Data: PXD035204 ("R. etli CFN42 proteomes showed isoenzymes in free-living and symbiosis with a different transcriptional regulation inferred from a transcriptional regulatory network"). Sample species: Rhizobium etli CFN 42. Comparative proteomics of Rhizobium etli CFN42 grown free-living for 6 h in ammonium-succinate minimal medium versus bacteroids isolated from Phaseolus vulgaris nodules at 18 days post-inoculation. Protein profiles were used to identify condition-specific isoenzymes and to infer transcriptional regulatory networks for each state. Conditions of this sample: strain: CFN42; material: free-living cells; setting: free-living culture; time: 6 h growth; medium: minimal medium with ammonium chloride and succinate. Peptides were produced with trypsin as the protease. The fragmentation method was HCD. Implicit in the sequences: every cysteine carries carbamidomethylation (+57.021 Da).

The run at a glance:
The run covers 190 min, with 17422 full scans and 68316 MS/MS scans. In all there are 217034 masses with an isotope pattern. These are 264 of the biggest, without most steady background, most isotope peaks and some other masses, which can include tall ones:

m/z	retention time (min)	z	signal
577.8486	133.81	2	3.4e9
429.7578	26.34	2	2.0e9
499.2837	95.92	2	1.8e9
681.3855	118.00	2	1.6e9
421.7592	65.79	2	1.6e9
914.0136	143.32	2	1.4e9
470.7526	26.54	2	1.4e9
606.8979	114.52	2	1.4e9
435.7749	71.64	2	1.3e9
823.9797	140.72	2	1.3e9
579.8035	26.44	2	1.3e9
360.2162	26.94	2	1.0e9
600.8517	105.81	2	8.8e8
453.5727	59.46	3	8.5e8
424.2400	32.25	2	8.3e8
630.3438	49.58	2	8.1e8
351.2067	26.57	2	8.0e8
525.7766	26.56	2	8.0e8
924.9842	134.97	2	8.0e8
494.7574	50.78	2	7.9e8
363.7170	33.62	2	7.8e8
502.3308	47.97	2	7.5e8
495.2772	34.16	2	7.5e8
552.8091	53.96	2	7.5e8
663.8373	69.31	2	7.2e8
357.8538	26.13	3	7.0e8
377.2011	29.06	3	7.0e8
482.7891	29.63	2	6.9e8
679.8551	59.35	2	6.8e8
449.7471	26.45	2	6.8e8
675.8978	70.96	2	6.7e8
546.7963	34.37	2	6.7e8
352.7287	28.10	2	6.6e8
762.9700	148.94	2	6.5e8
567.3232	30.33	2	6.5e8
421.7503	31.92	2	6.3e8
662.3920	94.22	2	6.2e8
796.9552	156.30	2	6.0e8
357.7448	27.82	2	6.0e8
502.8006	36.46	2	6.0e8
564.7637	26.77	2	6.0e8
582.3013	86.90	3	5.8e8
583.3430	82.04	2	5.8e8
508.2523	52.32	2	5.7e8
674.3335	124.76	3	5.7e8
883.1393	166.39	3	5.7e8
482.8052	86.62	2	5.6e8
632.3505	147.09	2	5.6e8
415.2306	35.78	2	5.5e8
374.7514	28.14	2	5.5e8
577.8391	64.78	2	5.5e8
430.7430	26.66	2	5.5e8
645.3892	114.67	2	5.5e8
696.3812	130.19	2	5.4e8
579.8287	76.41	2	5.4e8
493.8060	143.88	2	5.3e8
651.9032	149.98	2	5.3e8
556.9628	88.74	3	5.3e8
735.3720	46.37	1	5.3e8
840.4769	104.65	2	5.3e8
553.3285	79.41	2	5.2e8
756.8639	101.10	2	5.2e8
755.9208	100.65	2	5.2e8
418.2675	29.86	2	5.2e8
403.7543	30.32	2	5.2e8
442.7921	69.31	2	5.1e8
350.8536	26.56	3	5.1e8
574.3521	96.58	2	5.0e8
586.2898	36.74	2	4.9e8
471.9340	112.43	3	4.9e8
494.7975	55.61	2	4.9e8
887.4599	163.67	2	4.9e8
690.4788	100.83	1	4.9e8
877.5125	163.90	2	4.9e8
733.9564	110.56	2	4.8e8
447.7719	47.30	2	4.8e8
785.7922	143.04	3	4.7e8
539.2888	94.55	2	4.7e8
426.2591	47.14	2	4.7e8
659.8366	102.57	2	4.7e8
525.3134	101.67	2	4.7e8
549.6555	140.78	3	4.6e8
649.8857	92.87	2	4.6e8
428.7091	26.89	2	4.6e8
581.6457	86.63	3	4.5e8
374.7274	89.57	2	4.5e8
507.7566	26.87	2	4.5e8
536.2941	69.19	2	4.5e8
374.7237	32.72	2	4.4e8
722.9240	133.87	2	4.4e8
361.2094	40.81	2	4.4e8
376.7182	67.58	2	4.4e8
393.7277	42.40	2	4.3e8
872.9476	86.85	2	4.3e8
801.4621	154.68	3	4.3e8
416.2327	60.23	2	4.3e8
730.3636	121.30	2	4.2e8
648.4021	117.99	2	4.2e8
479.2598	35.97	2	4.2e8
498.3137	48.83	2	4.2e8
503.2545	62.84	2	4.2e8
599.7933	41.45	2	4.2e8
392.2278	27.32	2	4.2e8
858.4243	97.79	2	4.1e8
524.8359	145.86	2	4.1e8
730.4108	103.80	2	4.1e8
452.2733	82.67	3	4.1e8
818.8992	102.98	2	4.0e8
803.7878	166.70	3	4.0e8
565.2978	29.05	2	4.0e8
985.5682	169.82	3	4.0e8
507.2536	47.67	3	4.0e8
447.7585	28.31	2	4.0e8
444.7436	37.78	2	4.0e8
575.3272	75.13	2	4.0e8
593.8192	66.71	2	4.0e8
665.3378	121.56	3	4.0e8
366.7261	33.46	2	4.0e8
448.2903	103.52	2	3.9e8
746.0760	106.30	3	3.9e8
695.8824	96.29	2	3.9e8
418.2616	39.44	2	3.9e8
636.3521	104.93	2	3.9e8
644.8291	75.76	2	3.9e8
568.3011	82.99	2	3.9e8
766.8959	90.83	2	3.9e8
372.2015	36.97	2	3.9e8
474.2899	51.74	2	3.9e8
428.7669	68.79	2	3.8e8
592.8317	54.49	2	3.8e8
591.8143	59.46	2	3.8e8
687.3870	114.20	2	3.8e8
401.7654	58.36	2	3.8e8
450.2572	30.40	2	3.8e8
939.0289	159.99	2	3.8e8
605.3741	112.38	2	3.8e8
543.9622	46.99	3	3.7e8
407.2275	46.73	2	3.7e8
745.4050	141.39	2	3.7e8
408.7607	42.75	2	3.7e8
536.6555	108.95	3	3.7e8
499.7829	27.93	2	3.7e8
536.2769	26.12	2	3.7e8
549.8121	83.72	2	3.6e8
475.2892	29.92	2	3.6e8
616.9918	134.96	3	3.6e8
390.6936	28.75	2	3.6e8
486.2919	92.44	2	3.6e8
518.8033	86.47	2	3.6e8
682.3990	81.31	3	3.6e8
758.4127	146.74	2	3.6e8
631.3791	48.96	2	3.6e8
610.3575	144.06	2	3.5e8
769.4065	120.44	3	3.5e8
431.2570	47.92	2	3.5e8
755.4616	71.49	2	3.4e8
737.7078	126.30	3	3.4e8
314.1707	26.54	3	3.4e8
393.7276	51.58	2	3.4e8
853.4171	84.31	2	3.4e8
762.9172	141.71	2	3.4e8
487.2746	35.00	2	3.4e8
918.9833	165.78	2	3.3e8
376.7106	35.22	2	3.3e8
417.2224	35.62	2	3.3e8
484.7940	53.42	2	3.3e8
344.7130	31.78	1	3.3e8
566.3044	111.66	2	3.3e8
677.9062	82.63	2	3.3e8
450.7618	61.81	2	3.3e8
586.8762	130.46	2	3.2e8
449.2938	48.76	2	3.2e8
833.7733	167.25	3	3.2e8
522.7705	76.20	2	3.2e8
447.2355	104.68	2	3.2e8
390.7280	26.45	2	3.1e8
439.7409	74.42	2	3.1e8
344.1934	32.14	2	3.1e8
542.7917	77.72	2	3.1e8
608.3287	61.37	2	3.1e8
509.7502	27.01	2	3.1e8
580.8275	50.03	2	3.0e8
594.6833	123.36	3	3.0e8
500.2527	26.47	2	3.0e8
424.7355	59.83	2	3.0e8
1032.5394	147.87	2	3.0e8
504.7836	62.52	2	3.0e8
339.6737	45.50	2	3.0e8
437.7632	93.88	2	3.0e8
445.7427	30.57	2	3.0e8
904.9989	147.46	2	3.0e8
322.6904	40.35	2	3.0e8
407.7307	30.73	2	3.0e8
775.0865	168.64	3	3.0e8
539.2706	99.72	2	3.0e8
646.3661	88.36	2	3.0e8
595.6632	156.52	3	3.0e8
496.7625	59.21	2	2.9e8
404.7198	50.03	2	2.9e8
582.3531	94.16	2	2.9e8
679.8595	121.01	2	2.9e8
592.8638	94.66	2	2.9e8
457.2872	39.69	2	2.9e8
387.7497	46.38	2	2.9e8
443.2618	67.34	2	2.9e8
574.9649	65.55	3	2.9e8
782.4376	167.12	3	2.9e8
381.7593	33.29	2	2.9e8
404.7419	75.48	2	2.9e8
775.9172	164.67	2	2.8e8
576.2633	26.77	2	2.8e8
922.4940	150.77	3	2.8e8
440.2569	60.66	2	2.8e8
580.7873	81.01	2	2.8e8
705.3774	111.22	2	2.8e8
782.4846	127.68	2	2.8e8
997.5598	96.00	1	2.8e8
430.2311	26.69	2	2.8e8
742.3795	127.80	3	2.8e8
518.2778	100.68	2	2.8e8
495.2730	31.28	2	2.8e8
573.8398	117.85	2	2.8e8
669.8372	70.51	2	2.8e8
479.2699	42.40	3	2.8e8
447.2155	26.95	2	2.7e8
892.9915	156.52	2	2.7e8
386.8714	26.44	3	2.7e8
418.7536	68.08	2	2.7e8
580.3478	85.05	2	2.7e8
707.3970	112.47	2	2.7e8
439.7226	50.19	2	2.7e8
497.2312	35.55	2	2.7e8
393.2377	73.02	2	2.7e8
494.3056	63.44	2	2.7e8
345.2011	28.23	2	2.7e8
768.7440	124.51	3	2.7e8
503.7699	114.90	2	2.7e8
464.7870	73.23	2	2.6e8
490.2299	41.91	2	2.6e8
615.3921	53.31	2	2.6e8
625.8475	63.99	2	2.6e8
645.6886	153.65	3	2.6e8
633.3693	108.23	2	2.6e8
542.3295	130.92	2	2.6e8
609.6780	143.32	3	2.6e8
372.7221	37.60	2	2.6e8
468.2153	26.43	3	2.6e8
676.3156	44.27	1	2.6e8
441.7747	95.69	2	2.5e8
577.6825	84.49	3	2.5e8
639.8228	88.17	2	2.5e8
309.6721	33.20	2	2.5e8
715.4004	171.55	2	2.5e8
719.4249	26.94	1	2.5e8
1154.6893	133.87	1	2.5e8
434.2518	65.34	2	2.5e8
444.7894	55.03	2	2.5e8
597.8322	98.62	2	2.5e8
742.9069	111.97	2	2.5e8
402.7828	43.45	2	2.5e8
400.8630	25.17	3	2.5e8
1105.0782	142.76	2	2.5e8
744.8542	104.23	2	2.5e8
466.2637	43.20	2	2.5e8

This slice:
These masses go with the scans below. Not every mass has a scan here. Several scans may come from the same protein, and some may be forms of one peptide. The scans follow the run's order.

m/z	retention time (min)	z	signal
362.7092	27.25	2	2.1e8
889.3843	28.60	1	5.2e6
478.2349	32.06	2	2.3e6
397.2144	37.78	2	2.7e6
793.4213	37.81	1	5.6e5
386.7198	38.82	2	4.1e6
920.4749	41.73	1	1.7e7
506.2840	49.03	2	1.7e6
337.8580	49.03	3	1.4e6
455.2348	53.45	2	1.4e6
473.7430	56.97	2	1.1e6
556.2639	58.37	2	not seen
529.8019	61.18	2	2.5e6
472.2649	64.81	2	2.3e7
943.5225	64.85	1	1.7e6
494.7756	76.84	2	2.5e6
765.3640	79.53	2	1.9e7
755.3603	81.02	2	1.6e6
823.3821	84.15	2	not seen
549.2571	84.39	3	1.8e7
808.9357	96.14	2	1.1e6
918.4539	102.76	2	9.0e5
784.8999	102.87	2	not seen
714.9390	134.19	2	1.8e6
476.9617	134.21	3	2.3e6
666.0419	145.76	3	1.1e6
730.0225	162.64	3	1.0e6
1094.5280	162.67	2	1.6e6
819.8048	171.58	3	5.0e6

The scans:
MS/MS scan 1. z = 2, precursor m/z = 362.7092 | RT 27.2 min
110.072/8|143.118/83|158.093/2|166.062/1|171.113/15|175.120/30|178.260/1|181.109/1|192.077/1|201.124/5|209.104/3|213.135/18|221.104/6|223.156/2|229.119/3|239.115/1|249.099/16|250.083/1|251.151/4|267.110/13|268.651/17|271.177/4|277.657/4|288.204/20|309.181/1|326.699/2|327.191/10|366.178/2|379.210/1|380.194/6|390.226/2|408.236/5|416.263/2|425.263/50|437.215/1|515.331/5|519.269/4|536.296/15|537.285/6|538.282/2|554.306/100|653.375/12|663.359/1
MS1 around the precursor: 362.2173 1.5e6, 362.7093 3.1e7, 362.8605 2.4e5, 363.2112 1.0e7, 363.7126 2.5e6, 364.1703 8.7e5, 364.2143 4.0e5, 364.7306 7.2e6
Peptide: unknown

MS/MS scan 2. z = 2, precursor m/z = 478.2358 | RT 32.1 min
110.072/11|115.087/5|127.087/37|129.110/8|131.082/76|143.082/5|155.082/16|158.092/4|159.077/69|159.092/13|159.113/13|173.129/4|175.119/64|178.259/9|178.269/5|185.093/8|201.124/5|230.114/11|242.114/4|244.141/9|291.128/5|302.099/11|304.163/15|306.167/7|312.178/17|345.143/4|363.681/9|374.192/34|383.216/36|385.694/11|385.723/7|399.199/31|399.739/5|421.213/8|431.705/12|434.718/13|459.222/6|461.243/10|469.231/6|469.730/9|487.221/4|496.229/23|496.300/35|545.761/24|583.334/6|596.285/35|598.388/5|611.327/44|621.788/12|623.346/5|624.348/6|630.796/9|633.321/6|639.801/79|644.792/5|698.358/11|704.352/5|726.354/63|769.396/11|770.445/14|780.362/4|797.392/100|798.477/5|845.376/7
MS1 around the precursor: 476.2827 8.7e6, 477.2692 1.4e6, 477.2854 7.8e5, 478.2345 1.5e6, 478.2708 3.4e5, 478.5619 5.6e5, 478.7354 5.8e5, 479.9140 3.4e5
Peptide: SAADDLAHR, probability 0.99
Source protein: Methyl-accepting chemotaxis protein (mcpU, Q2KBR3)
Peak annotations: y7 = 797.39 | a2 = 131.08 | b2 = 159.08 | y1 = 175.12 | y6 = 726.35 | y5 = 611.33 | y3 = 383.22 | y4 = 496.30 | y7^2 = 399.20 | y2 = 312.18 | y8^2 = 434.72 | b3 = 230.11 | imm. H = 110.07 | int(ADD) = 302.10 | y6^2 = 363.68 | y5^2 = 306.17 | prec-18^2 = 469.23 | int(AA) = 143.08 | int(AA-28) = 115.09 | y1-17 = 158.09 | y7-17 = 780.36 | b4 = 345.14

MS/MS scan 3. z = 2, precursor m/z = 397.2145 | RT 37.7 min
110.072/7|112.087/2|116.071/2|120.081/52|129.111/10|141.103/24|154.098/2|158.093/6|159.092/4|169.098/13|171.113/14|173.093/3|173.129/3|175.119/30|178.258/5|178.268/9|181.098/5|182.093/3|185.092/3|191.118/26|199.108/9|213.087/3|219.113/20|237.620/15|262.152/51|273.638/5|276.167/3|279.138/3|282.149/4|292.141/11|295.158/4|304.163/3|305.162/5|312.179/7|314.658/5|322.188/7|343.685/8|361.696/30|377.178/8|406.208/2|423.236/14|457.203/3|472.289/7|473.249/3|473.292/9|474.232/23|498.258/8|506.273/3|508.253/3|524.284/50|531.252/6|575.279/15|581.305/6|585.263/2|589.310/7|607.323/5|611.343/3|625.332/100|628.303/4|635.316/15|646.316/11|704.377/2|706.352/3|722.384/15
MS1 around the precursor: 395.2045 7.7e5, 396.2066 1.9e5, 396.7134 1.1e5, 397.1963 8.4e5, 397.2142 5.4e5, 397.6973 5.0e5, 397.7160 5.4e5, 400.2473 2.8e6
Peptide: APTTTFR, probability 0.99
Source protein: Ubiquinone biosynthesis hydroxylase protein (NXC12_CH02056, A0AAN1BGH4)
Peak annotations: y5 = 625.33 | imm. F = 120.08 | y4 = 524.28 | y1 = 175.12 | y6^2 = 361.70 | a2 = 141.10 | y6 = 722.38 | y3 = 423.24 | int(PT-28) = 171.11 | b2 = 169.10 | int(PT) = 199.11 | y2 = 322.19 | y1-17 = 158.09 | y2-17 = 305.16 | y5-18 = 607.32 | int(PT-18) = 181.10 | y5-18^2 = 304.16 | y4-18 = 506.27 | y6-18 = 704.38 | imm. R-17 = 112.09 | y3-17 = 406.21

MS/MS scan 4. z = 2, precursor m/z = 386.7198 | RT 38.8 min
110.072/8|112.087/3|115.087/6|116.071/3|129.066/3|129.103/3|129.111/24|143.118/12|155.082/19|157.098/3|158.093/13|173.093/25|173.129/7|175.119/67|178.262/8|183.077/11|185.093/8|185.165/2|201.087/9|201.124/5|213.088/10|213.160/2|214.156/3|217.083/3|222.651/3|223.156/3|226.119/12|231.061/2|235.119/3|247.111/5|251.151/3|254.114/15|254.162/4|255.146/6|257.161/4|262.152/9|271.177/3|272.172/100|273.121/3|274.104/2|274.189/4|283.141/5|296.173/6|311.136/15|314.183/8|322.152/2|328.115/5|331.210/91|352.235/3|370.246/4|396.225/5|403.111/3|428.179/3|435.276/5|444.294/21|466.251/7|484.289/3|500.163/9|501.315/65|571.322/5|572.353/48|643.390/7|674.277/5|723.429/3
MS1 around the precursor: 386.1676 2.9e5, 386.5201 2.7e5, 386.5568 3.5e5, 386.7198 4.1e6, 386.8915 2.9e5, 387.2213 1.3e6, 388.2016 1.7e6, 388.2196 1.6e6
Peptide: EAAGIGVR, probability 0.99
Source protein: Ubiquinone biosynthesis hydroxylase protein (NXC12_CH02056, A0AAN1BGH4)
Peak annotations: y3 = 331.21 | y1 = 175.12 | y5 = 501.32 | y6 = 572.35 | a2 = 173.09 | y4 = 444.29 | b3-18 = 254.11 | b4-18 = 311.14 | y1-17 = 158.09 | b2-18 = 183.08 | b2 = 201.09 | y3-17 = 314.18 | y7 = 643.39 | y2 = 274.19 | y2-17 = 257.16 | imm. R-17 = 112.09 | int(GV) = 157.10 | int(GV-28) = 129.10 | y5-17 = 484.29 | int(AG) = 129.07 | y4^2 = 222.65

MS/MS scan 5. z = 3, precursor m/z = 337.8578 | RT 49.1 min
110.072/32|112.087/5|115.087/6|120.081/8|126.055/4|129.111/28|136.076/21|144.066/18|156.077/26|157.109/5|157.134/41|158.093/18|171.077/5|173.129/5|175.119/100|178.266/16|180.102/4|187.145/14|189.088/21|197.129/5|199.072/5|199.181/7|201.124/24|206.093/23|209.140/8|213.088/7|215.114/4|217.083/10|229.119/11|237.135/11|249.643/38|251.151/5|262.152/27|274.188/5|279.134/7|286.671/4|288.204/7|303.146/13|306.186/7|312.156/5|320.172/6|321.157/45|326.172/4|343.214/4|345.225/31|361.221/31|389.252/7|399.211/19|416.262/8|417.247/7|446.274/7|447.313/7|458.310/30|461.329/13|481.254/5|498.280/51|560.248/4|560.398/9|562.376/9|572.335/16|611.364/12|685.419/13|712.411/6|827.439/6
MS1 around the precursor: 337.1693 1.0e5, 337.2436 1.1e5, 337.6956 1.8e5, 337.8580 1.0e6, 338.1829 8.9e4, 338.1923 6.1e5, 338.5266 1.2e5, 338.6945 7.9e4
Peptide: ALDTIHVSR, probability 0.99
Source protein: Bifunctional uridylyltransferase/uridylyl-removing enzyme (glnD, Q2KD77)
Peak annotations: y1 = 175.12 | y4 = 498.28 | a2 = 157.13 | y4^2 = 249.64 | imm. H = 110.07 | y3 = 361.22 | y2 = 262.15 | y1-17 = 158.09 | y5 = 611.36 | y5^2 = 306.19 | y7 = 827.44 | y6 = 712.41 | y1-18 = 157.11 | imm. R-17 = 112.09 | y4-17 = 481.25

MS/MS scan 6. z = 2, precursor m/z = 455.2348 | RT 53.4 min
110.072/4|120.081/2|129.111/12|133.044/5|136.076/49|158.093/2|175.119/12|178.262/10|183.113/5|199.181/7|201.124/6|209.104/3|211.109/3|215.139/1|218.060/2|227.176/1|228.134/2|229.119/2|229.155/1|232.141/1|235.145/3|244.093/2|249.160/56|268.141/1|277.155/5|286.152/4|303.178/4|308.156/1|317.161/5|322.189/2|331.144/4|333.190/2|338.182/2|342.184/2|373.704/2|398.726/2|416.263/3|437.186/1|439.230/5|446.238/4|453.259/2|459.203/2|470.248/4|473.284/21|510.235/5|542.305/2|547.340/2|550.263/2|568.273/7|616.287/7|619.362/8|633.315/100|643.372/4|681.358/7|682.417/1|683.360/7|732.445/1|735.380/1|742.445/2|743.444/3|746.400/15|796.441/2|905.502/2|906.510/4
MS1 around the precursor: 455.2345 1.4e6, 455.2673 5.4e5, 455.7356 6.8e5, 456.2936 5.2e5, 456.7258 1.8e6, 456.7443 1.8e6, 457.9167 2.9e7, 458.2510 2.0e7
Peptide: YICGLQR, probability 0.99
Source protein: Bifunctional uridylyltransferase/uridylyl-removing enzyme (glnD, Q2KD77)
Peak annotations: y5 = 633.32 | a2 = 249.16 | imm. Y = 136.08 | y4 = 473.28 | y6 = 746.40 | y1 = 175.12 | y5-17 = 616.29 | b2 = 277.16 | y5^2 = 317.16 | imm. C(cam) = 133.04 | int(ICG) = 331.14 | y2-17 = 286.15 | y2 = 303.18 | y3 = 416.26 | y6^2 = 373.70 | y1-17 = 158.09 | int(CG) = 218.06 | int(CGLQ) = 459.20 | b3 = 437.19

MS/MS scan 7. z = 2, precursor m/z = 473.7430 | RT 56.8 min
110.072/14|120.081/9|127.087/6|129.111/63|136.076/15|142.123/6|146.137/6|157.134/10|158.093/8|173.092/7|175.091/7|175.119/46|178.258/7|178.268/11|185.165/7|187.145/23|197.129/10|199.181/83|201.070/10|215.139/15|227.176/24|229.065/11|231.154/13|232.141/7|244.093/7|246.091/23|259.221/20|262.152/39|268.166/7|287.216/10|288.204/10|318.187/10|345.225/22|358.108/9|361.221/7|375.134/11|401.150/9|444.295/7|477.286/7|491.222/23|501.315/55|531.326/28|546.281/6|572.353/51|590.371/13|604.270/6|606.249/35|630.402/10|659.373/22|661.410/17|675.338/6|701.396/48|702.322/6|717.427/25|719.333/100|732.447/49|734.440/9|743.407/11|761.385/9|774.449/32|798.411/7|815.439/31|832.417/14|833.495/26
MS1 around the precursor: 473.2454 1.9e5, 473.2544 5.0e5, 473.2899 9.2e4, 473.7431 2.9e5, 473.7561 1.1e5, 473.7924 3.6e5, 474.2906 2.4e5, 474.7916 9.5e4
Peptide: MNEAGVLGR, probability 0.99
Source protein: Bifunctional uridylyltransferase/uridylyl-removing enzyme (glnD, Q2KD77)
Peak annotations: y5 = 501.32 | y6 = 572.35 | y7 = 701.40 | y1 = 175.12 | y8 = 815.44 | b2 = 246.09 | y3 = 345.23 | b3 = 375.13 | b2-17 = 229.07 | b3-17 = 358.11 | y1-17 = 158.09 | y4 = 444.30 | y2 = 232.14 | y8-17 = 798.41

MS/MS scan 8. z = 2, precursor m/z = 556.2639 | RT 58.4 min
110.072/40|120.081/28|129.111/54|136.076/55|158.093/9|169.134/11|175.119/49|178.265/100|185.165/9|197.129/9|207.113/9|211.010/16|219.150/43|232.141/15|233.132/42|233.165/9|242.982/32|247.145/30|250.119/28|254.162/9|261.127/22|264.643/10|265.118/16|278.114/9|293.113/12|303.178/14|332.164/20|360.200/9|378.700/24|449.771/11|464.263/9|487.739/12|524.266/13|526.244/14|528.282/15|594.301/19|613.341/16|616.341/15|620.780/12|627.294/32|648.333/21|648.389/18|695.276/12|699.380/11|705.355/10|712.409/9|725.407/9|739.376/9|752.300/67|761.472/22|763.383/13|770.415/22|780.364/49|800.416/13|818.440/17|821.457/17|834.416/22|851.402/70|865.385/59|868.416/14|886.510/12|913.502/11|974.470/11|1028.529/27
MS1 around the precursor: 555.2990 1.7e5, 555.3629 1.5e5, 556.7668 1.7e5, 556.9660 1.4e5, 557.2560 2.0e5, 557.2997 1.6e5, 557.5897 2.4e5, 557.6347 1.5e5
Peptide: M[Oxidation]LAGEFSANR, probability 0.99
Source protein: Uncharacterized protein (NXC12_CH01457, A0AAN1EJ76)
Peak annotations: y8 = 851.40 | y1 = 175.12 | y7 = 780.36 | a2 = 233.13 | imm. F = 120.08 | b2 = 261.13 | b3 = 332.16 | y5 = 594.30 | prec-64^2 = 524.27 | y1-17 = 158.09 | y3 = 360.20 | b2-64 = 197.13

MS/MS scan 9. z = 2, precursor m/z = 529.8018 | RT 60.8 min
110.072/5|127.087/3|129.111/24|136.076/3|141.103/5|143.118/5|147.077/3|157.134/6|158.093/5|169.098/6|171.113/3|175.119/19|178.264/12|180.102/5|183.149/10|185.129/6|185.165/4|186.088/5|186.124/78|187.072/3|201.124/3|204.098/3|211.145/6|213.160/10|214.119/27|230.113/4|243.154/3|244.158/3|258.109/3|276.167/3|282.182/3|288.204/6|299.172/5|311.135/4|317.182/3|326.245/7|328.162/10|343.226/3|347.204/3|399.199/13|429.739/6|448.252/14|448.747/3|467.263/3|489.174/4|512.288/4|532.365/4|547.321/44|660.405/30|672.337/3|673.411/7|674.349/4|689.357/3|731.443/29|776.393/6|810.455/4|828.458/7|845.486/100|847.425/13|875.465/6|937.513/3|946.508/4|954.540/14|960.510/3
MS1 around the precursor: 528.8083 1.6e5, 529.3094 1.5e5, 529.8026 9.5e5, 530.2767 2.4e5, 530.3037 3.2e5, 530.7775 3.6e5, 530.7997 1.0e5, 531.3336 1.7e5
Peptide: NVNAIVTATR, probability 0.99
Source protein: Methyl-accepting chemotaxis protein (mcpU, Q2KBR3)
Peak annotations: y8 = 845.49 | a2 = 186.12 | y5 = 547.32 | y6 = 660.41 | y7 = 731.44 | b2 = 214.12 | y1 = 175.12 | y4 = 448.25 | b4 = 399.20 | int(IV) = 213.16 | b3 = 328.16 | y8-17 = 828.46 | int(AI) = 185.13 | int(AI-28) = 157.13 | y1-17 = 158.09 | int(NAI) = 299.17 | int(NA) = 186.09 | b5 = 512.29 | int(IV-28) = 185.17 | b3-17 = 311.14 | y2 = 276.17 | int(VT) = 201.12 | y3 = 347.20

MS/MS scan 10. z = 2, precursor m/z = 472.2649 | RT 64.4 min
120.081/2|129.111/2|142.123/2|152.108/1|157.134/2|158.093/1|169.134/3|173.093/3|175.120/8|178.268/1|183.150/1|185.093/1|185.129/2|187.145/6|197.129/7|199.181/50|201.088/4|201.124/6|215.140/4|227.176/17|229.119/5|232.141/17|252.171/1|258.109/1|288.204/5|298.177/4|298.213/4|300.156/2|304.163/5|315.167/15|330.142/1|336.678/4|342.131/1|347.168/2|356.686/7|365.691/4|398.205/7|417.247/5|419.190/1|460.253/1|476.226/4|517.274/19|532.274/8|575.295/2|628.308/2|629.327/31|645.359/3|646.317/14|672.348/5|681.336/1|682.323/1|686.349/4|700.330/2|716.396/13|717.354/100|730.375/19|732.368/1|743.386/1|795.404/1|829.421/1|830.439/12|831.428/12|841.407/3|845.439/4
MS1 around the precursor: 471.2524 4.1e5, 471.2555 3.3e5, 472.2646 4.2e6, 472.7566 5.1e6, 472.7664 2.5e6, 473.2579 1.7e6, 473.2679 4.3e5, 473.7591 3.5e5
Peptide: LIANIEDR, probability 0.98
Source protein: a variant or close relative of Bifunctional uridylyltransferase/uridylyl-removing enzyme (glnD, Q2KD77)
Peak annotations: y6 = 717.35 | a2 = 199.18 | b2 = 227.18 | y5 = 646.32 | y7 = 830.44 | y4 = 532.27 | y1 = 175.12 | b3 = 298.21 | y5-18 = 628.31 | int(IA) = 185.13 | int(IA-28) = 157.13 | y6-17 = 700.33 | y3 = 419.19 | y1-17 = 158.09

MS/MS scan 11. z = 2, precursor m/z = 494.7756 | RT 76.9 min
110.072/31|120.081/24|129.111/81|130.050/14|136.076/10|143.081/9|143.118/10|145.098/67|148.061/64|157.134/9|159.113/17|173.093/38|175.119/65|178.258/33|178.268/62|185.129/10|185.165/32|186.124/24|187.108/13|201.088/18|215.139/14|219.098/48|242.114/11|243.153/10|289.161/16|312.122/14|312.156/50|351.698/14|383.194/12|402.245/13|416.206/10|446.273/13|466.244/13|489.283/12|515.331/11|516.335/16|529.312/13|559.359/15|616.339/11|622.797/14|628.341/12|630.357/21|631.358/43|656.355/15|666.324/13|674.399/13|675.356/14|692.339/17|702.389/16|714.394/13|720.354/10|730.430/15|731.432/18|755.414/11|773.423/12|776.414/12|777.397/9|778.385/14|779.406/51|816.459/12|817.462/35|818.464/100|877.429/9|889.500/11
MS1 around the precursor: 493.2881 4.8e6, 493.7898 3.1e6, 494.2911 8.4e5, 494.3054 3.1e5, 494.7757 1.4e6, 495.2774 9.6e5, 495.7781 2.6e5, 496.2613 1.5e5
Peptide: TASVDLLNR, probability 0.99
Source protein: Ubiquinone biosynthesis hydroxylase protein (NXC12_CH02056, A0AAN1BGH4)
Peak annotations: a2 = 145.10 | y1 = 175.12 | b2 = 173.09 | y5 = 630.36 | y2 = 289.16 | y3 = 402.25 | y7 = 816.46 | b3-18 = 242.11 | y4 = 515.33

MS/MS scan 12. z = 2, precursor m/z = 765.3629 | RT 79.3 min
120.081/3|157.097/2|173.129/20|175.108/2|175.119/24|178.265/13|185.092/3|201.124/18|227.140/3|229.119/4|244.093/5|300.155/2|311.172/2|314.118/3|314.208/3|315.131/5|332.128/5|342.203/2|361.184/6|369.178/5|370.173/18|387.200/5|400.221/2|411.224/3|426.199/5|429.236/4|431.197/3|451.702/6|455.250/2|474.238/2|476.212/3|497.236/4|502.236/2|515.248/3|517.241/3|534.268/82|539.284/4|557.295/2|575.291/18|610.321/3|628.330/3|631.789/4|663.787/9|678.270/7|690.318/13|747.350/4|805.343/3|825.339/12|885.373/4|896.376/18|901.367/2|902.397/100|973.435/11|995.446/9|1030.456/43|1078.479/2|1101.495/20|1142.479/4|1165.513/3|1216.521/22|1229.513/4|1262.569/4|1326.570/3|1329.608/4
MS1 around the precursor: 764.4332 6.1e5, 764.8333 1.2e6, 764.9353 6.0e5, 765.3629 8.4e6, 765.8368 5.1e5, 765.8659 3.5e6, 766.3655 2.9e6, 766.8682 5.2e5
Peptide: SLLDAGAPDDSANQR, probability 0.99
Source protein: Glycine--tRNA ligase alpha subunit (glyQ, Q2KBU4)
Peak annotations: y8 = 902.40 | y10 = 1030.46 | y1 = 175.12 | y12 = 1216.52 | y11 = 1101.50 | a2 = 173.13 | b2 = 201.12 | y5 = 575.29 | y6 = 690.32 | y9 = 973.44 | y8^2 = 451.70 | int(DAGA) = 315.13 | int(DAG) = 244.09 | y13 = 1329.61 | b4 = 429.24 | b6-18 = 539.28 | int(LD) = 229.12 | y8-17 = 885.37 | y7 = 805.34 | b3 = 314.21 | b7-18 = 610.32 | b7 = 628.33 | b4-18 = 411.22 | int(LDA) = 300.16 | int(LLD) = 342.20 | b6 = 557.30

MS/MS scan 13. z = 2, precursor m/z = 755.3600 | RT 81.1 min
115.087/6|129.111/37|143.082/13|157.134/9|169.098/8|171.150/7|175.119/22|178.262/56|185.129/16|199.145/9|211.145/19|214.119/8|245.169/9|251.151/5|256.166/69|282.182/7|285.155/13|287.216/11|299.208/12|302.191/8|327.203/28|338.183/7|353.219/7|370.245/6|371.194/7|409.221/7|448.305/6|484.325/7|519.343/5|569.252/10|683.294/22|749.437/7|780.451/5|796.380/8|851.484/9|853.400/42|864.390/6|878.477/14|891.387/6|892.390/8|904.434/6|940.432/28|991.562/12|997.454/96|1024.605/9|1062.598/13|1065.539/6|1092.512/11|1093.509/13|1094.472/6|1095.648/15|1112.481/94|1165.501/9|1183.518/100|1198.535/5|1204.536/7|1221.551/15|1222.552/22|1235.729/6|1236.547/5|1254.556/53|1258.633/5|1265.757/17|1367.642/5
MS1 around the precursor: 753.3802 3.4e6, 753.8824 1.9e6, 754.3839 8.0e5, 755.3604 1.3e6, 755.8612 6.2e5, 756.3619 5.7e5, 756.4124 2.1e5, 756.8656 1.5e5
Peptide: AALAADGSGLNCAYR, probability 0.99
Source protein: Bifunctional uridylyltransferase/uridylyl-removing enzyme (glnD, Q2KD77)
Peak annotations: y11 = 1183.52 | y9 = 997.45 | y10 = 1112.48 | b3 = 256.17 | y12 = 1254.56 | y7 = 853.40 | y8 = 940.43 | b4 = 327.20 | y5 = 683.29 | y1 = 175.12 | int(AL) = 185.13 | b2 = 143.08 | int(GLN) = 285.16 | a4 = 299.21 | y4 = 569.25 | y11-18 = 1165.50 | int(AL-28) = 157.13 | y6 = 796.38 | int(LAAD) = 371.19 | y3 = 409.22 | y2 = 338.18 | a2 = 115.09 | y10-18 = 1094.47 | y13 = 1367.64 | y12-18 = 1236.55

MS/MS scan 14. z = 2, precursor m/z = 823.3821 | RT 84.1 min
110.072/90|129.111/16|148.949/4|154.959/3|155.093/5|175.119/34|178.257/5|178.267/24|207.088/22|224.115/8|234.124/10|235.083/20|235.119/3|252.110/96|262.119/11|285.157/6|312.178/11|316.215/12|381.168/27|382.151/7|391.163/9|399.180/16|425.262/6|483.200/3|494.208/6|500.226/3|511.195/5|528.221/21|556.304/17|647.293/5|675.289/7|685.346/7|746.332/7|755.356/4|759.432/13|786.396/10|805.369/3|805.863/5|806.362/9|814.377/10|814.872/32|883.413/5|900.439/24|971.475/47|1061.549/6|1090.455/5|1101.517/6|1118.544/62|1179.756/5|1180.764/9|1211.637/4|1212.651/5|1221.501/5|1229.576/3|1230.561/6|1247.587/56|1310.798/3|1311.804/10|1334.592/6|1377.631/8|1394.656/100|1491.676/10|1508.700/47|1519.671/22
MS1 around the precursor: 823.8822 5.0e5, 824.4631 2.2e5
Peptide: HNFEFANTEMLHR, probability 0.99
Source protein: Glycine--tRNA ligase alpha subunit (glyQ, Q2KBU4)
Peak annotations: y11 = 1394.66 | b2 = 252.11 | imm. H = 110.07 | y9 = 1118.54 | y10 = 1247.59 | y12 = 1508.70 | y8 = 971.48 | y1 = 175.12 | prec-17^2 = 814.87 | b3-18 = 381.17 | y7 = 900.44 | b4 = 528.22 | b2-17 = 235.08 | y4 = 556.30 | b3 = 399.18 | y2 = 312.18 | int(NF) = 262.12 | y12-17 = 1491.68 | y6 = 786.40 | prec-18^2 = 814.38 | int(NF-28) = 234.12 | int(NFE) = 391.16 | a2 = 224.12 | y11-17 = 1377.63 | y5 = 685.35 | b6 = 746.33 | b5 = 675.29 | b3-17 = 382.15 | b11 = 1334.59 | y10-17 = 1230.56 | y9-17 = 1101.52 | y3 = 425.26 | b10 = 1221.50 | b4-17 = 511.20 | y7-17 = 883.41 | a5 = 647.29 | b9 = 1090.46 | a4 = 500.23 | y10-18 = 1229.58

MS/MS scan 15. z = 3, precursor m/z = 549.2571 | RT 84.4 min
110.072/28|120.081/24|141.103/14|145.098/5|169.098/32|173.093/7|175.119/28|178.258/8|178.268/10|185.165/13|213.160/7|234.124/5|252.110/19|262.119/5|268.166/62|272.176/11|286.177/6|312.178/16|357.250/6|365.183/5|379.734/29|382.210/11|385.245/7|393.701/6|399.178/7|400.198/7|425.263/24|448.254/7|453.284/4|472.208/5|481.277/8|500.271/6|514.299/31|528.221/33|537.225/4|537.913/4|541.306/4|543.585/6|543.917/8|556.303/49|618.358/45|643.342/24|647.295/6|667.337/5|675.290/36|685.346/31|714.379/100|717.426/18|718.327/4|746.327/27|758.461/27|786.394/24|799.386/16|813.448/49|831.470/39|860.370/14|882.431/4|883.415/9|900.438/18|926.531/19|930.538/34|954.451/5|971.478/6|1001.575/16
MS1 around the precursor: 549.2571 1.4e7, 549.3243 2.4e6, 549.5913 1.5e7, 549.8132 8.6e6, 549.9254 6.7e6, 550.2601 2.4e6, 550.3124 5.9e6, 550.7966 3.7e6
The same neutral mass as scan 14, at another charge and at about the same time. Shared peaks include scan 14's y1, y2, y3, y4, y5, y6, y7 and y8.
Peptide: HNFEFANTEMLHR, probability 0.99
Source protein: Glycine--tRNA ligase alpha subunit (glyQ, Q2KBU4)
Peak annotations: y4 = 556.30 | b5 = 675.29 | b4 = 528.22 | y5 = 685.35 | y1 = 175.12 | imm. H = 110.07 | b6 = 746.33 | y3 = 425.26 | y6 = 786.39 | imm. F = 120.08 | b2 = 252.11 | y7 = 900.44 | y2 = 312.18 | b7 = 860.37 | y7-17 = 883.42 | prec-17^3 13C = 543.92 | b3 = 399.18 | y6^2 = 393.70 | prec-17^3 = 543.59 | y8 = 971.48 | a5 = 647.30 | y8-17 = 954.45 | y5-18 = 667.34 | b8-18^2 = 472.21 | b9-17^2 = 537.23 | a6 = 718.33 | y7-18 = 882.43

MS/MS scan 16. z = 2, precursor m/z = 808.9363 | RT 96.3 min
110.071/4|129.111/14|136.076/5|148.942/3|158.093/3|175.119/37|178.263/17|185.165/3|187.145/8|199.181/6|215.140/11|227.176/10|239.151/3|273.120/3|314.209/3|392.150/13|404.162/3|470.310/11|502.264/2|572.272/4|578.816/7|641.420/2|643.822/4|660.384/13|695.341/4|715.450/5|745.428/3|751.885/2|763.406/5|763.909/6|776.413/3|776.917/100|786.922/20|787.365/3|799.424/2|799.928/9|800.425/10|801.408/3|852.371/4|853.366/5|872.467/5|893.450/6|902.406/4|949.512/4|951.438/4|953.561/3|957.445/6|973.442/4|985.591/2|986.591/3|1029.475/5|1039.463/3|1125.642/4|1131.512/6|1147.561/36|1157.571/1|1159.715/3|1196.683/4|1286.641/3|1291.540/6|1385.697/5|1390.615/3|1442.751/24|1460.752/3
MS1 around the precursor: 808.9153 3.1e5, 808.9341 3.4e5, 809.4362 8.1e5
Peptide: TIVRPVVGMTAAMDR, probability 0.99
Source protein: Methyl-accepting chemotaxis protein (mcpU, Q2KBR3)
Peak annotations: y1 = 175.12 | y11 = 1147.56 | b14 = 1442.75 | b4 = 470.31 | b2 = 215.14 | prec-17^2 = 800.43 | prec-18^2 = 799.93 | a2 = 187.15 | y13-17 = 1385.70 | b12 = 1196.68 | y8 = 852.37 | y9 = 951.44 | b11 = 1125.64 | y12-17^2 = 643.82 | y1-17 = 158.09 | y12-17 = 1286.64 | y2-17 = 273.12 | b3 = 314.21 | y3-17 = 404.16 | b9 = 953.56

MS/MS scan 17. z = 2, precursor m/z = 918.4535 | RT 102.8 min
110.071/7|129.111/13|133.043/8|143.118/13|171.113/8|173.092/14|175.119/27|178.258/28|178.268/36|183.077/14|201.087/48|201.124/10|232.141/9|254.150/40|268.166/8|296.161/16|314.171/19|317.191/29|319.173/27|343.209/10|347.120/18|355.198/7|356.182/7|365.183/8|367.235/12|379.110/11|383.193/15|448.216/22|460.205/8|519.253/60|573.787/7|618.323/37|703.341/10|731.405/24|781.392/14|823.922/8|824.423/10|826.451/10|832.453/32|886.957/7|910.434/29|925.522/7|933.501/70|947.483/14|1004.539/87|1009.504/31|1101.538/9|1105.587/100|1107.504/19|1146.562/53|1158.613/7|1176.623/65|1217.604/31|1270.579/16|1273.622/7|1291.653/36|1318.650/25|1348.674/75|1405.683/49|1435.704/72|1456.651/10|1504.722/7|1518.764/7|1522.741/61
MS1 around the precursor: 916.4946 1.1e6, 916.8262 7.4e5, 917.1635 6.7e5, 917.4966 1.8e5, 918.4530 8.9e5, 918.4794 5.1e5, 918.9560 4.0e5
Peptide: EALSSGDATATTLVAESGR, probability 0.99
Source protein: Probable transcriptional regulator protein, ROK family (RHE_CH02661, Q2K6V4)
Peak annotations: y11 = 1105.59 | y10 = 1004.54 | y14 = 1348.67 | y15 = 1435.70 | y9 = 933.50 | y12 = 1176.62 | y16 = 1522.74 | y5 = 519.25 | b2 = 201.09 | y6 = 618.32 | y13 = 1291.65 | y8 = 832.45 | y1 = 175.12 | y3 = 319.17 | y7 = 731.41 | y4 = 448.22 | b3 = 314.17 | int(SSGD) = 347.12 | b3-18 = 296.16 | b4-18 = 383.19 | b2-18 = 183.08 | a2 = 173.09 | int(VA-28) = 143.12 | int(LS) = 201.12 | y2 = 232.14 | int(VA) = 171.11 | y16-18 = 1504.72 | y12-18 = 1158.61

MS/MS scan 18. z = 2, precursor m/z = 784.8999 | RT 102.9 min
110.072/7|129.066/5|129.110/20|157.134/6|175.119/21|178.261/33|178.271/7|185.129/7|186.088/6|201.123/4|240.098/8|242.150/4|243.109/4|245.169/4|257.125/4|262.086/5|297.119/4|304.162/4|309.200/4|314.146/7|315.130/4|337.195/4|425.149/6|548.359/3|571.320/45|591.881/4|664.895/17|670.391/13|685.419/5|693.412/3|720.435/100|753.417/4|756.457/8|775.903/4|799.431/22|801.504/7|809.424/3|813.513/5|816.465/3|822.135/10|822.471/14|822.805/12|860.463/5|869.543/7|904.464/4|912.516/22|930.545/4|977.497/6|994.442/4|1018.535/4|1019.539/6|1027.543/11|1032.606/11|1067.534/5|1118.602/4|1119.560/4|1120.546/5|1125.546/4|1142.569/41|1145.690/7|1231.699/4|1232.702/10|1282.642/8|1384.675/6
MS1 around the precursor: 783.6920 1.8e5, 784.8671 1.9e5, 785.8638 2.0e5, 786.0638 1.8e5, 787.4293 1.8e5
Peptide: LAGGQN[Deamidated]DIEVPAVER, probability 0.99
Source protein: Methyl-accepting chemotaxis protein (mcpU, Q2KBR3)
Peak annotations: y5 = 571.32 | y10 = 1142.57 | y7 = 799.43 | y8 = 912.52 | y1 = 175.12 | y6 = 670.39 | y9 = 1027.54 | int(AGGQ) = 314.15 | b2 = 185.13 | int(AGG) = 186.09 | y13 = 1384.68 | a2 = 157.13 | b3 = 242.15 | int(GGQ) = 243.11 | y2 = 304.16 | prec-18^2 = 775.90 | y10-17 = 1125.55

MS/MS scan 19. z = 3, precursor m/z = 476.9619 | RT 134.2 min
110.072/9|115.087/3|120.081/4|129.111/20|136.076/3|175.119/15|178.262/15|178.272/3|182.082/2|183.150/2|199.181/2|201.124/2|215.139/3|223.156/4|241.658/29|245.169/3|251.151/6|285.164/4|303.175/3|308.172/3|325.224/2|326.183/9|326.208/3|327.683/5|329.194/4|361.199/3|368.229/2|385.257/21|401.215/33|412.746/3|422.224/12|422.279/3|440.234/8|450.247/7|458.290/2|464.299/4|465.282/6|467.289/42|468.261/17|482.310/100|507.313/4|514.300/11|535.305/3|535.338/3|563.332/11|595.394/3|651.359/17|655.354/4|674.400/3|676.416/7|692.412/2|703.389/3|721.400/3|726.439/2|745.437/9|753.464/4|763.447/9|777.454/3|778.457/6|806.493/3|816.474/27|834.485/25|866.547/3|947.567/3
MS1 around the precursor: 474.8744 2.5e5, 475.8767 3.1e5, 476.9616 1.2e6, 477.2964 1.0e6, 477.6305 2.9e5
Peptide: AAGLHILSAIPPLR, probability 0.99
Source protein: Ubiquinone biosynthesis hydroxylase protein (NXC12_CH02056, A0AAN1BGH4)
Peak annotations: y4 = 482.31 | y4^2 = 241.66 | b9-18 = 816.47 | b9 = 834.49 | y3 = 385.26 | y1 = 175.12 | b6 = 563.33 | b8 = 763.45 | b8-18 = 745.44 | imm. H = 110.07 | b5 = 450.25 | b7 = 676.42 | y4-17 = 465.28 | int(LH) = 251.15 | y7 = 753.46 | int(LH-28) = 223.16 | y4-18 = 464.30 | y8 = 866.55 | a6 = 535.34 | int(GLH) = 308.17 | b10 = 947.57 | a2 = 115.09 | a9 = 806.49 | y5 = 595.39 | y3-17 = 368.23 | int(LS) = 201.12

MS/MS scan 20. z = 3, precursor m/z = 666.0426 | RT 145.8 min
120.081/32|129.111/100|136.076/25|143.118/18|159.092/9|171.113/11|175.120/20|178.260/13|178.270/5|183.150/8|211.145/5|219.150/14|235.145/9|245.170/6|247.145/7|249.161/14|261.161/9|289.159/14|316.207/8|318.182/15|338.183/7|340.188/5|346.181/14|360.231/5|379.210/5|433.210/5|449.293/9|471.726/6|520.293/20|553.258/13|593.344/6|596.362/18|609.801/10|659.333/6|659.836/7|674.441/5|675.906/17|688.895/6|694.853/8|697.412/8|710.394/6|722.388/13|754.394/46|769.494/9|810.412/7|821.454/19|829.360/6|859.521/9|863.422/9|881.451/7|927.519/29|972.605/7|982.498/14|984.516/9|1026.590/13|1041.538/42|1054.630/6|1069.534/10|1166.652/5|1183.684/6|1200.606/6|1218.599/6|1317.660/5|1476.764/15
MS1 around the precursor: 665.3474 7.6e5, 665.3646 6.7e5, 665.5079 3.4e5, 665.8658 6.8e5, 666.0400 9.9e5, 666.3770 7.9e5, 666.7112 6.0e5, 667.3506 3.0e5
Peptide: no reliable match

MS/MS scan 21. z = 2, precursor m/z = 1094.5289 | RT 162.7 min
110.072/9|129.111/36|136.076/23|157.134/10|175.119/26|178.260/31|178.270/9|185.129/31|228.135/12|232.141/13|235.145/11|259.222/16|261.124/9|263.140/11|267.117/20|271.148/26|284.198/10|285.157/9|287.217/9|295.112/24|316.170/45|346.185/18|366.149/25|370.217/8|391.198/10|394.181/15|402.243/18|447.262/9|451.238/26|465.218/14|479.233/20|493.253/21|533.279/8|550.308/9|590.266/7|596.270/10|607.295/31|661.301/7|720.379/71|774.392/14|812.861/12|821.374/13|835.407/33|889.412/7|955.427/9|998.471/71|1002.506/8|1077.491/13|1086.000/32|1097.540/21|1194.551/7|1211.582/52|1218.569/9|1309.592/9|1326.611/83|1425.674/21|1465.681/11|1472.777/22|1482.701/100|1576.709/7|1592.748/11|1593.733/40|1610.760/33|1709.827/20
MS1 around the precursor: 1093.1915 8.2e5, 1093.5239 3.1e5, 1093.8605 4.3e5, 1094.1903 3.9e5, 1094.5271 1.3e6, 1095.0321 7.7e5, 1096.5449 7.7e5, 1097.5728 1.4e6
Peptide: LAMYVQGVDNVYDLNFNGR, probability 0.99
Source protein: Glycine--tRNA ligase alpha subunit (glyQ, Q2KBU4)
Peak annotations: y13 = 1482.70 | y11 = 1326.61 | y6 = 720.38 | y8 = 998.47 | y10 = 1211.58 | b3 = 316.17 | y14-17 = 1593.73 | y7 = 835.41 | y14 = 1610.76 | y5 = 607.30 | b2 = 185.13 | y1 = 175.12 | a4 = 451.24 | int(AMY) = 366.15 | int(MY) = 295.11 | imm. Y = 136.08 | y12 = 1425.67 | y4 = 493.25 | y9 = 1097.54 | y15 = 1709.83 | int(MY-28) = 267.12 | b4 = 479.23 | y3 = 346.19 | int(MYV) = 394.18 | int(AMYV) = 465.22 | y2 = 232.14 | int(VQ) = 228.14 | int(YV) = 263.14 | y14-18 = 1592.75 | int(YV-28) = 235.15 | y13-17 = 1465.68 | int(YVQ) = 391.20 | a2 = 157.13 | int(VQG) = 285.16 | y11-17 = 1309.59 | y5-17 = 590.27 | y10-17 = 1194.55

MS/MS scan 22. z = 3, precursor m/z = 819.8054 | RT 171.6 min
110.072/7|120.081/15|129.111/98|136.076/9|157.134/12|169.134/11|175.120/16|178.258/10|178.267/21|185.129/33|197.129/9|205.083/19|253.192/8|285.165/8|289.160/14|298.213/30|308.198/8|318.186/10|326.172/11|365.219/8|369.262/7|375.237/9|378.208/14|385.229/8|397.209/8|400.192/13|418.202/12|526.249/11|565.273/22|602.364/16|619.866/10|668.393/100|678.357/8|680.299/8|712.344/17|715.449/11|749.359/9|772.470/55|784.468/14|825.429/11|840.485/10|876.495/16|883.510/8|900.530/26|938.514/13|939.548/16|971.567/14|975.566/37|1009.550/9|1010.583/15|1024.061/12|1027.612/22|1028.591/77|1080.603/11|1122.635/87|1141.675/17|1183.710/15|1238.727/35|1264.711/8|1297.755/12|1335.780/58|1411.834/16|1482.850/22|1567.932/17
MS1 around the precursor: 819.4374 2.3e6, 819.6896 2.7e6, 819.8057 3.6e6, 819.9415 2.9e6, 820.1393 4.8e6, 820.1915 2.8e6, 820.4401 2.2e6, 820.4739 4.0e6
Peptide: IALIGEAAHVFPPIGAQGLNLSLR, probability 0.99
Source protein: Ubiquinone biosynthesis hydroxylase protein (NXC12_CH02056, A0AAN1BGH4)
Peak annotations: b11 = 1122.64 | y10 = 1028.59 | y13 = 1335.78 | y7 = 772.47 | b10 = 975.57 | y12 = 1238.73 | b2 = 185.13 | b3 = 298.21 | y8 = 900.53 | y14 = 1482.85 | y11 = 1141.68 | b9 = 876.50 | y1 = 175.12 | y5 = 602.36 | y10-18 = 1010.58 | imm. F = 120.08 | y9 = 971.57 | a2 = 157.13 | y20^2 = 1024.06 | y21^2 = 1080.60 | y6 = 715.45 | y12^2 = 619.87 | y3 = 375.24 | int(PPI) = 308.20 | int(PPIG) = 365.22 | y8-17 = 883.51 | imm. H = 110.07

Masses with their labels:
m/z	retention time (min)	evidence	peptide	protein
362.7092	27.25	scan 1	unknown	-
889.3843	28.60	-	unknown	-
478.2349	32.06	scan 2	SAADDLAHR	mcpU
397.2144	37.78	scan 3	APTTTFR	Ubiquinone biosynthesis hydroxylase protein (A0AAN1BGH4)
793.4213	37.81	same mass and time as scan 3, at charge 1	APTTTFR	Ubiquinone biosynthesis hydroxylase protein (A0AAN1BGH4)
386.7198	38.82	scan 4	EAAGIGVR	Ubiquinone biosynthesis hydroxylase protein (A0AAN1BGH4)
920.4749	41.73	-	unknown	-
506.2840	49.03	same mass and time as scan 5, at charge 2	ALDTIHVSR	glnD
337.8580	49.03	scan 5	ALDTIHVSR	glnD
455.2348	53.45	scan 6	YICGLQR	glnD
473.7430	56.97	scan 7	MNEAGVLGR	glnD
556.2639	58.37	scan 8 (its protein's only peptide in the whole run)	M[Oxidation]LAGEFSANR	Uncharacterized protein (A0AAN1EJ76) (rests on one peptide)
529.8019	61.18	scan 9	NVNAIVTATR	mcpU
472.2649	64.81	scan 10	LIANIEDR	a variant or close relative of glnD
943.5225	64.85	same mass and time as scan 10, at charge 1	LIANIEDR	a variant or close relative of glnD
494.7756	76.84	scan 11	TASVDLLNR	Ubiquinone biosynthesis hydroxylase protein (A0AAN1BGH4)
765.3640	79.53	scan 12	SLLDAGAPDDSANQR	glyQ
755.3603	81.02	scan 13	AALAADGSGLNCAYR	glnD
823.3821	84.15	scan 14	HNFEFANTEMLHR	glyQ
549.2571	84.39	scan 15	HNFEFANTEMLHR	glyQ
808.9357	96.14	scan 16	TIVRPVVGMTAAMDR	mcpU
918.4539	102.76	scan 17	EALSSGDATATTLVAESGR	Probable transcriptional regulator protein, ROK family (Q2K6V4)
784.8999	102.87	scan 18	LAGGQN[Deamidated]DIEVPAVER	mcpU
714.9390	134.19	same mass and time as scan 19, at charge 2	AAGLHILSAIPPLR	Ubiquinone biosynthesis hydroxylase protein (A0AAN1BGH4)
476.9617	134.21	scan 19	AAGLHILSAIPPLR	Ubiquinone biosynthesis hydroxylase protein (A0AAN1BGH4)
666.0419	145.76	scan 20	unknown	-
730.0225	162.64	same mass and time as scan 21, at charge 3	LAMYVQGVDNVYDLNFNGR	glyQ
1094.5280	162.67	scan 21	LAMYVQGVDNVYDLNFNGR	glyQ
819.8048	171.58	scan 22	IALIGEAAHVFPPIGAQGLNLSLR	Ubiquinone biosynthesis hydroxylase protein (A0AAN1BGH4)

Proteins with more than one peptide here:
- Scans 2, 9, 16 and 18: 4 peptides of Methyl-accepting chemotaxis protein (mcpU, Q2KBR3). These scans cover residues 212-241, 362-370 and 531-540 of its 647 residues.
- Scans 3, 4, 11, 19 and 22: 5 peptides of Ubiquinone biosynthesis hydroxylase protein (NXC12_CH02056, A0AAN1BGH4). These scans cover residues 85-91, 167-174, 278-301, 338-346 and 360-373 of its 403 residues.
- Scans 5, 6, 7, 10 and 13: 5 peptides of Bifunctional uridylyltransferase/uridylyl-removing enzyme (glnD, Q2KD77) or of its close relatives.
- Scans 12, 14, 15 and 21: 3 peptides of Glycine--tRNA ligase alpha subunit (glyQ, Q2KBU4). These scans cover residues 175-193, 215-227 and 238-252 of its 318 residues.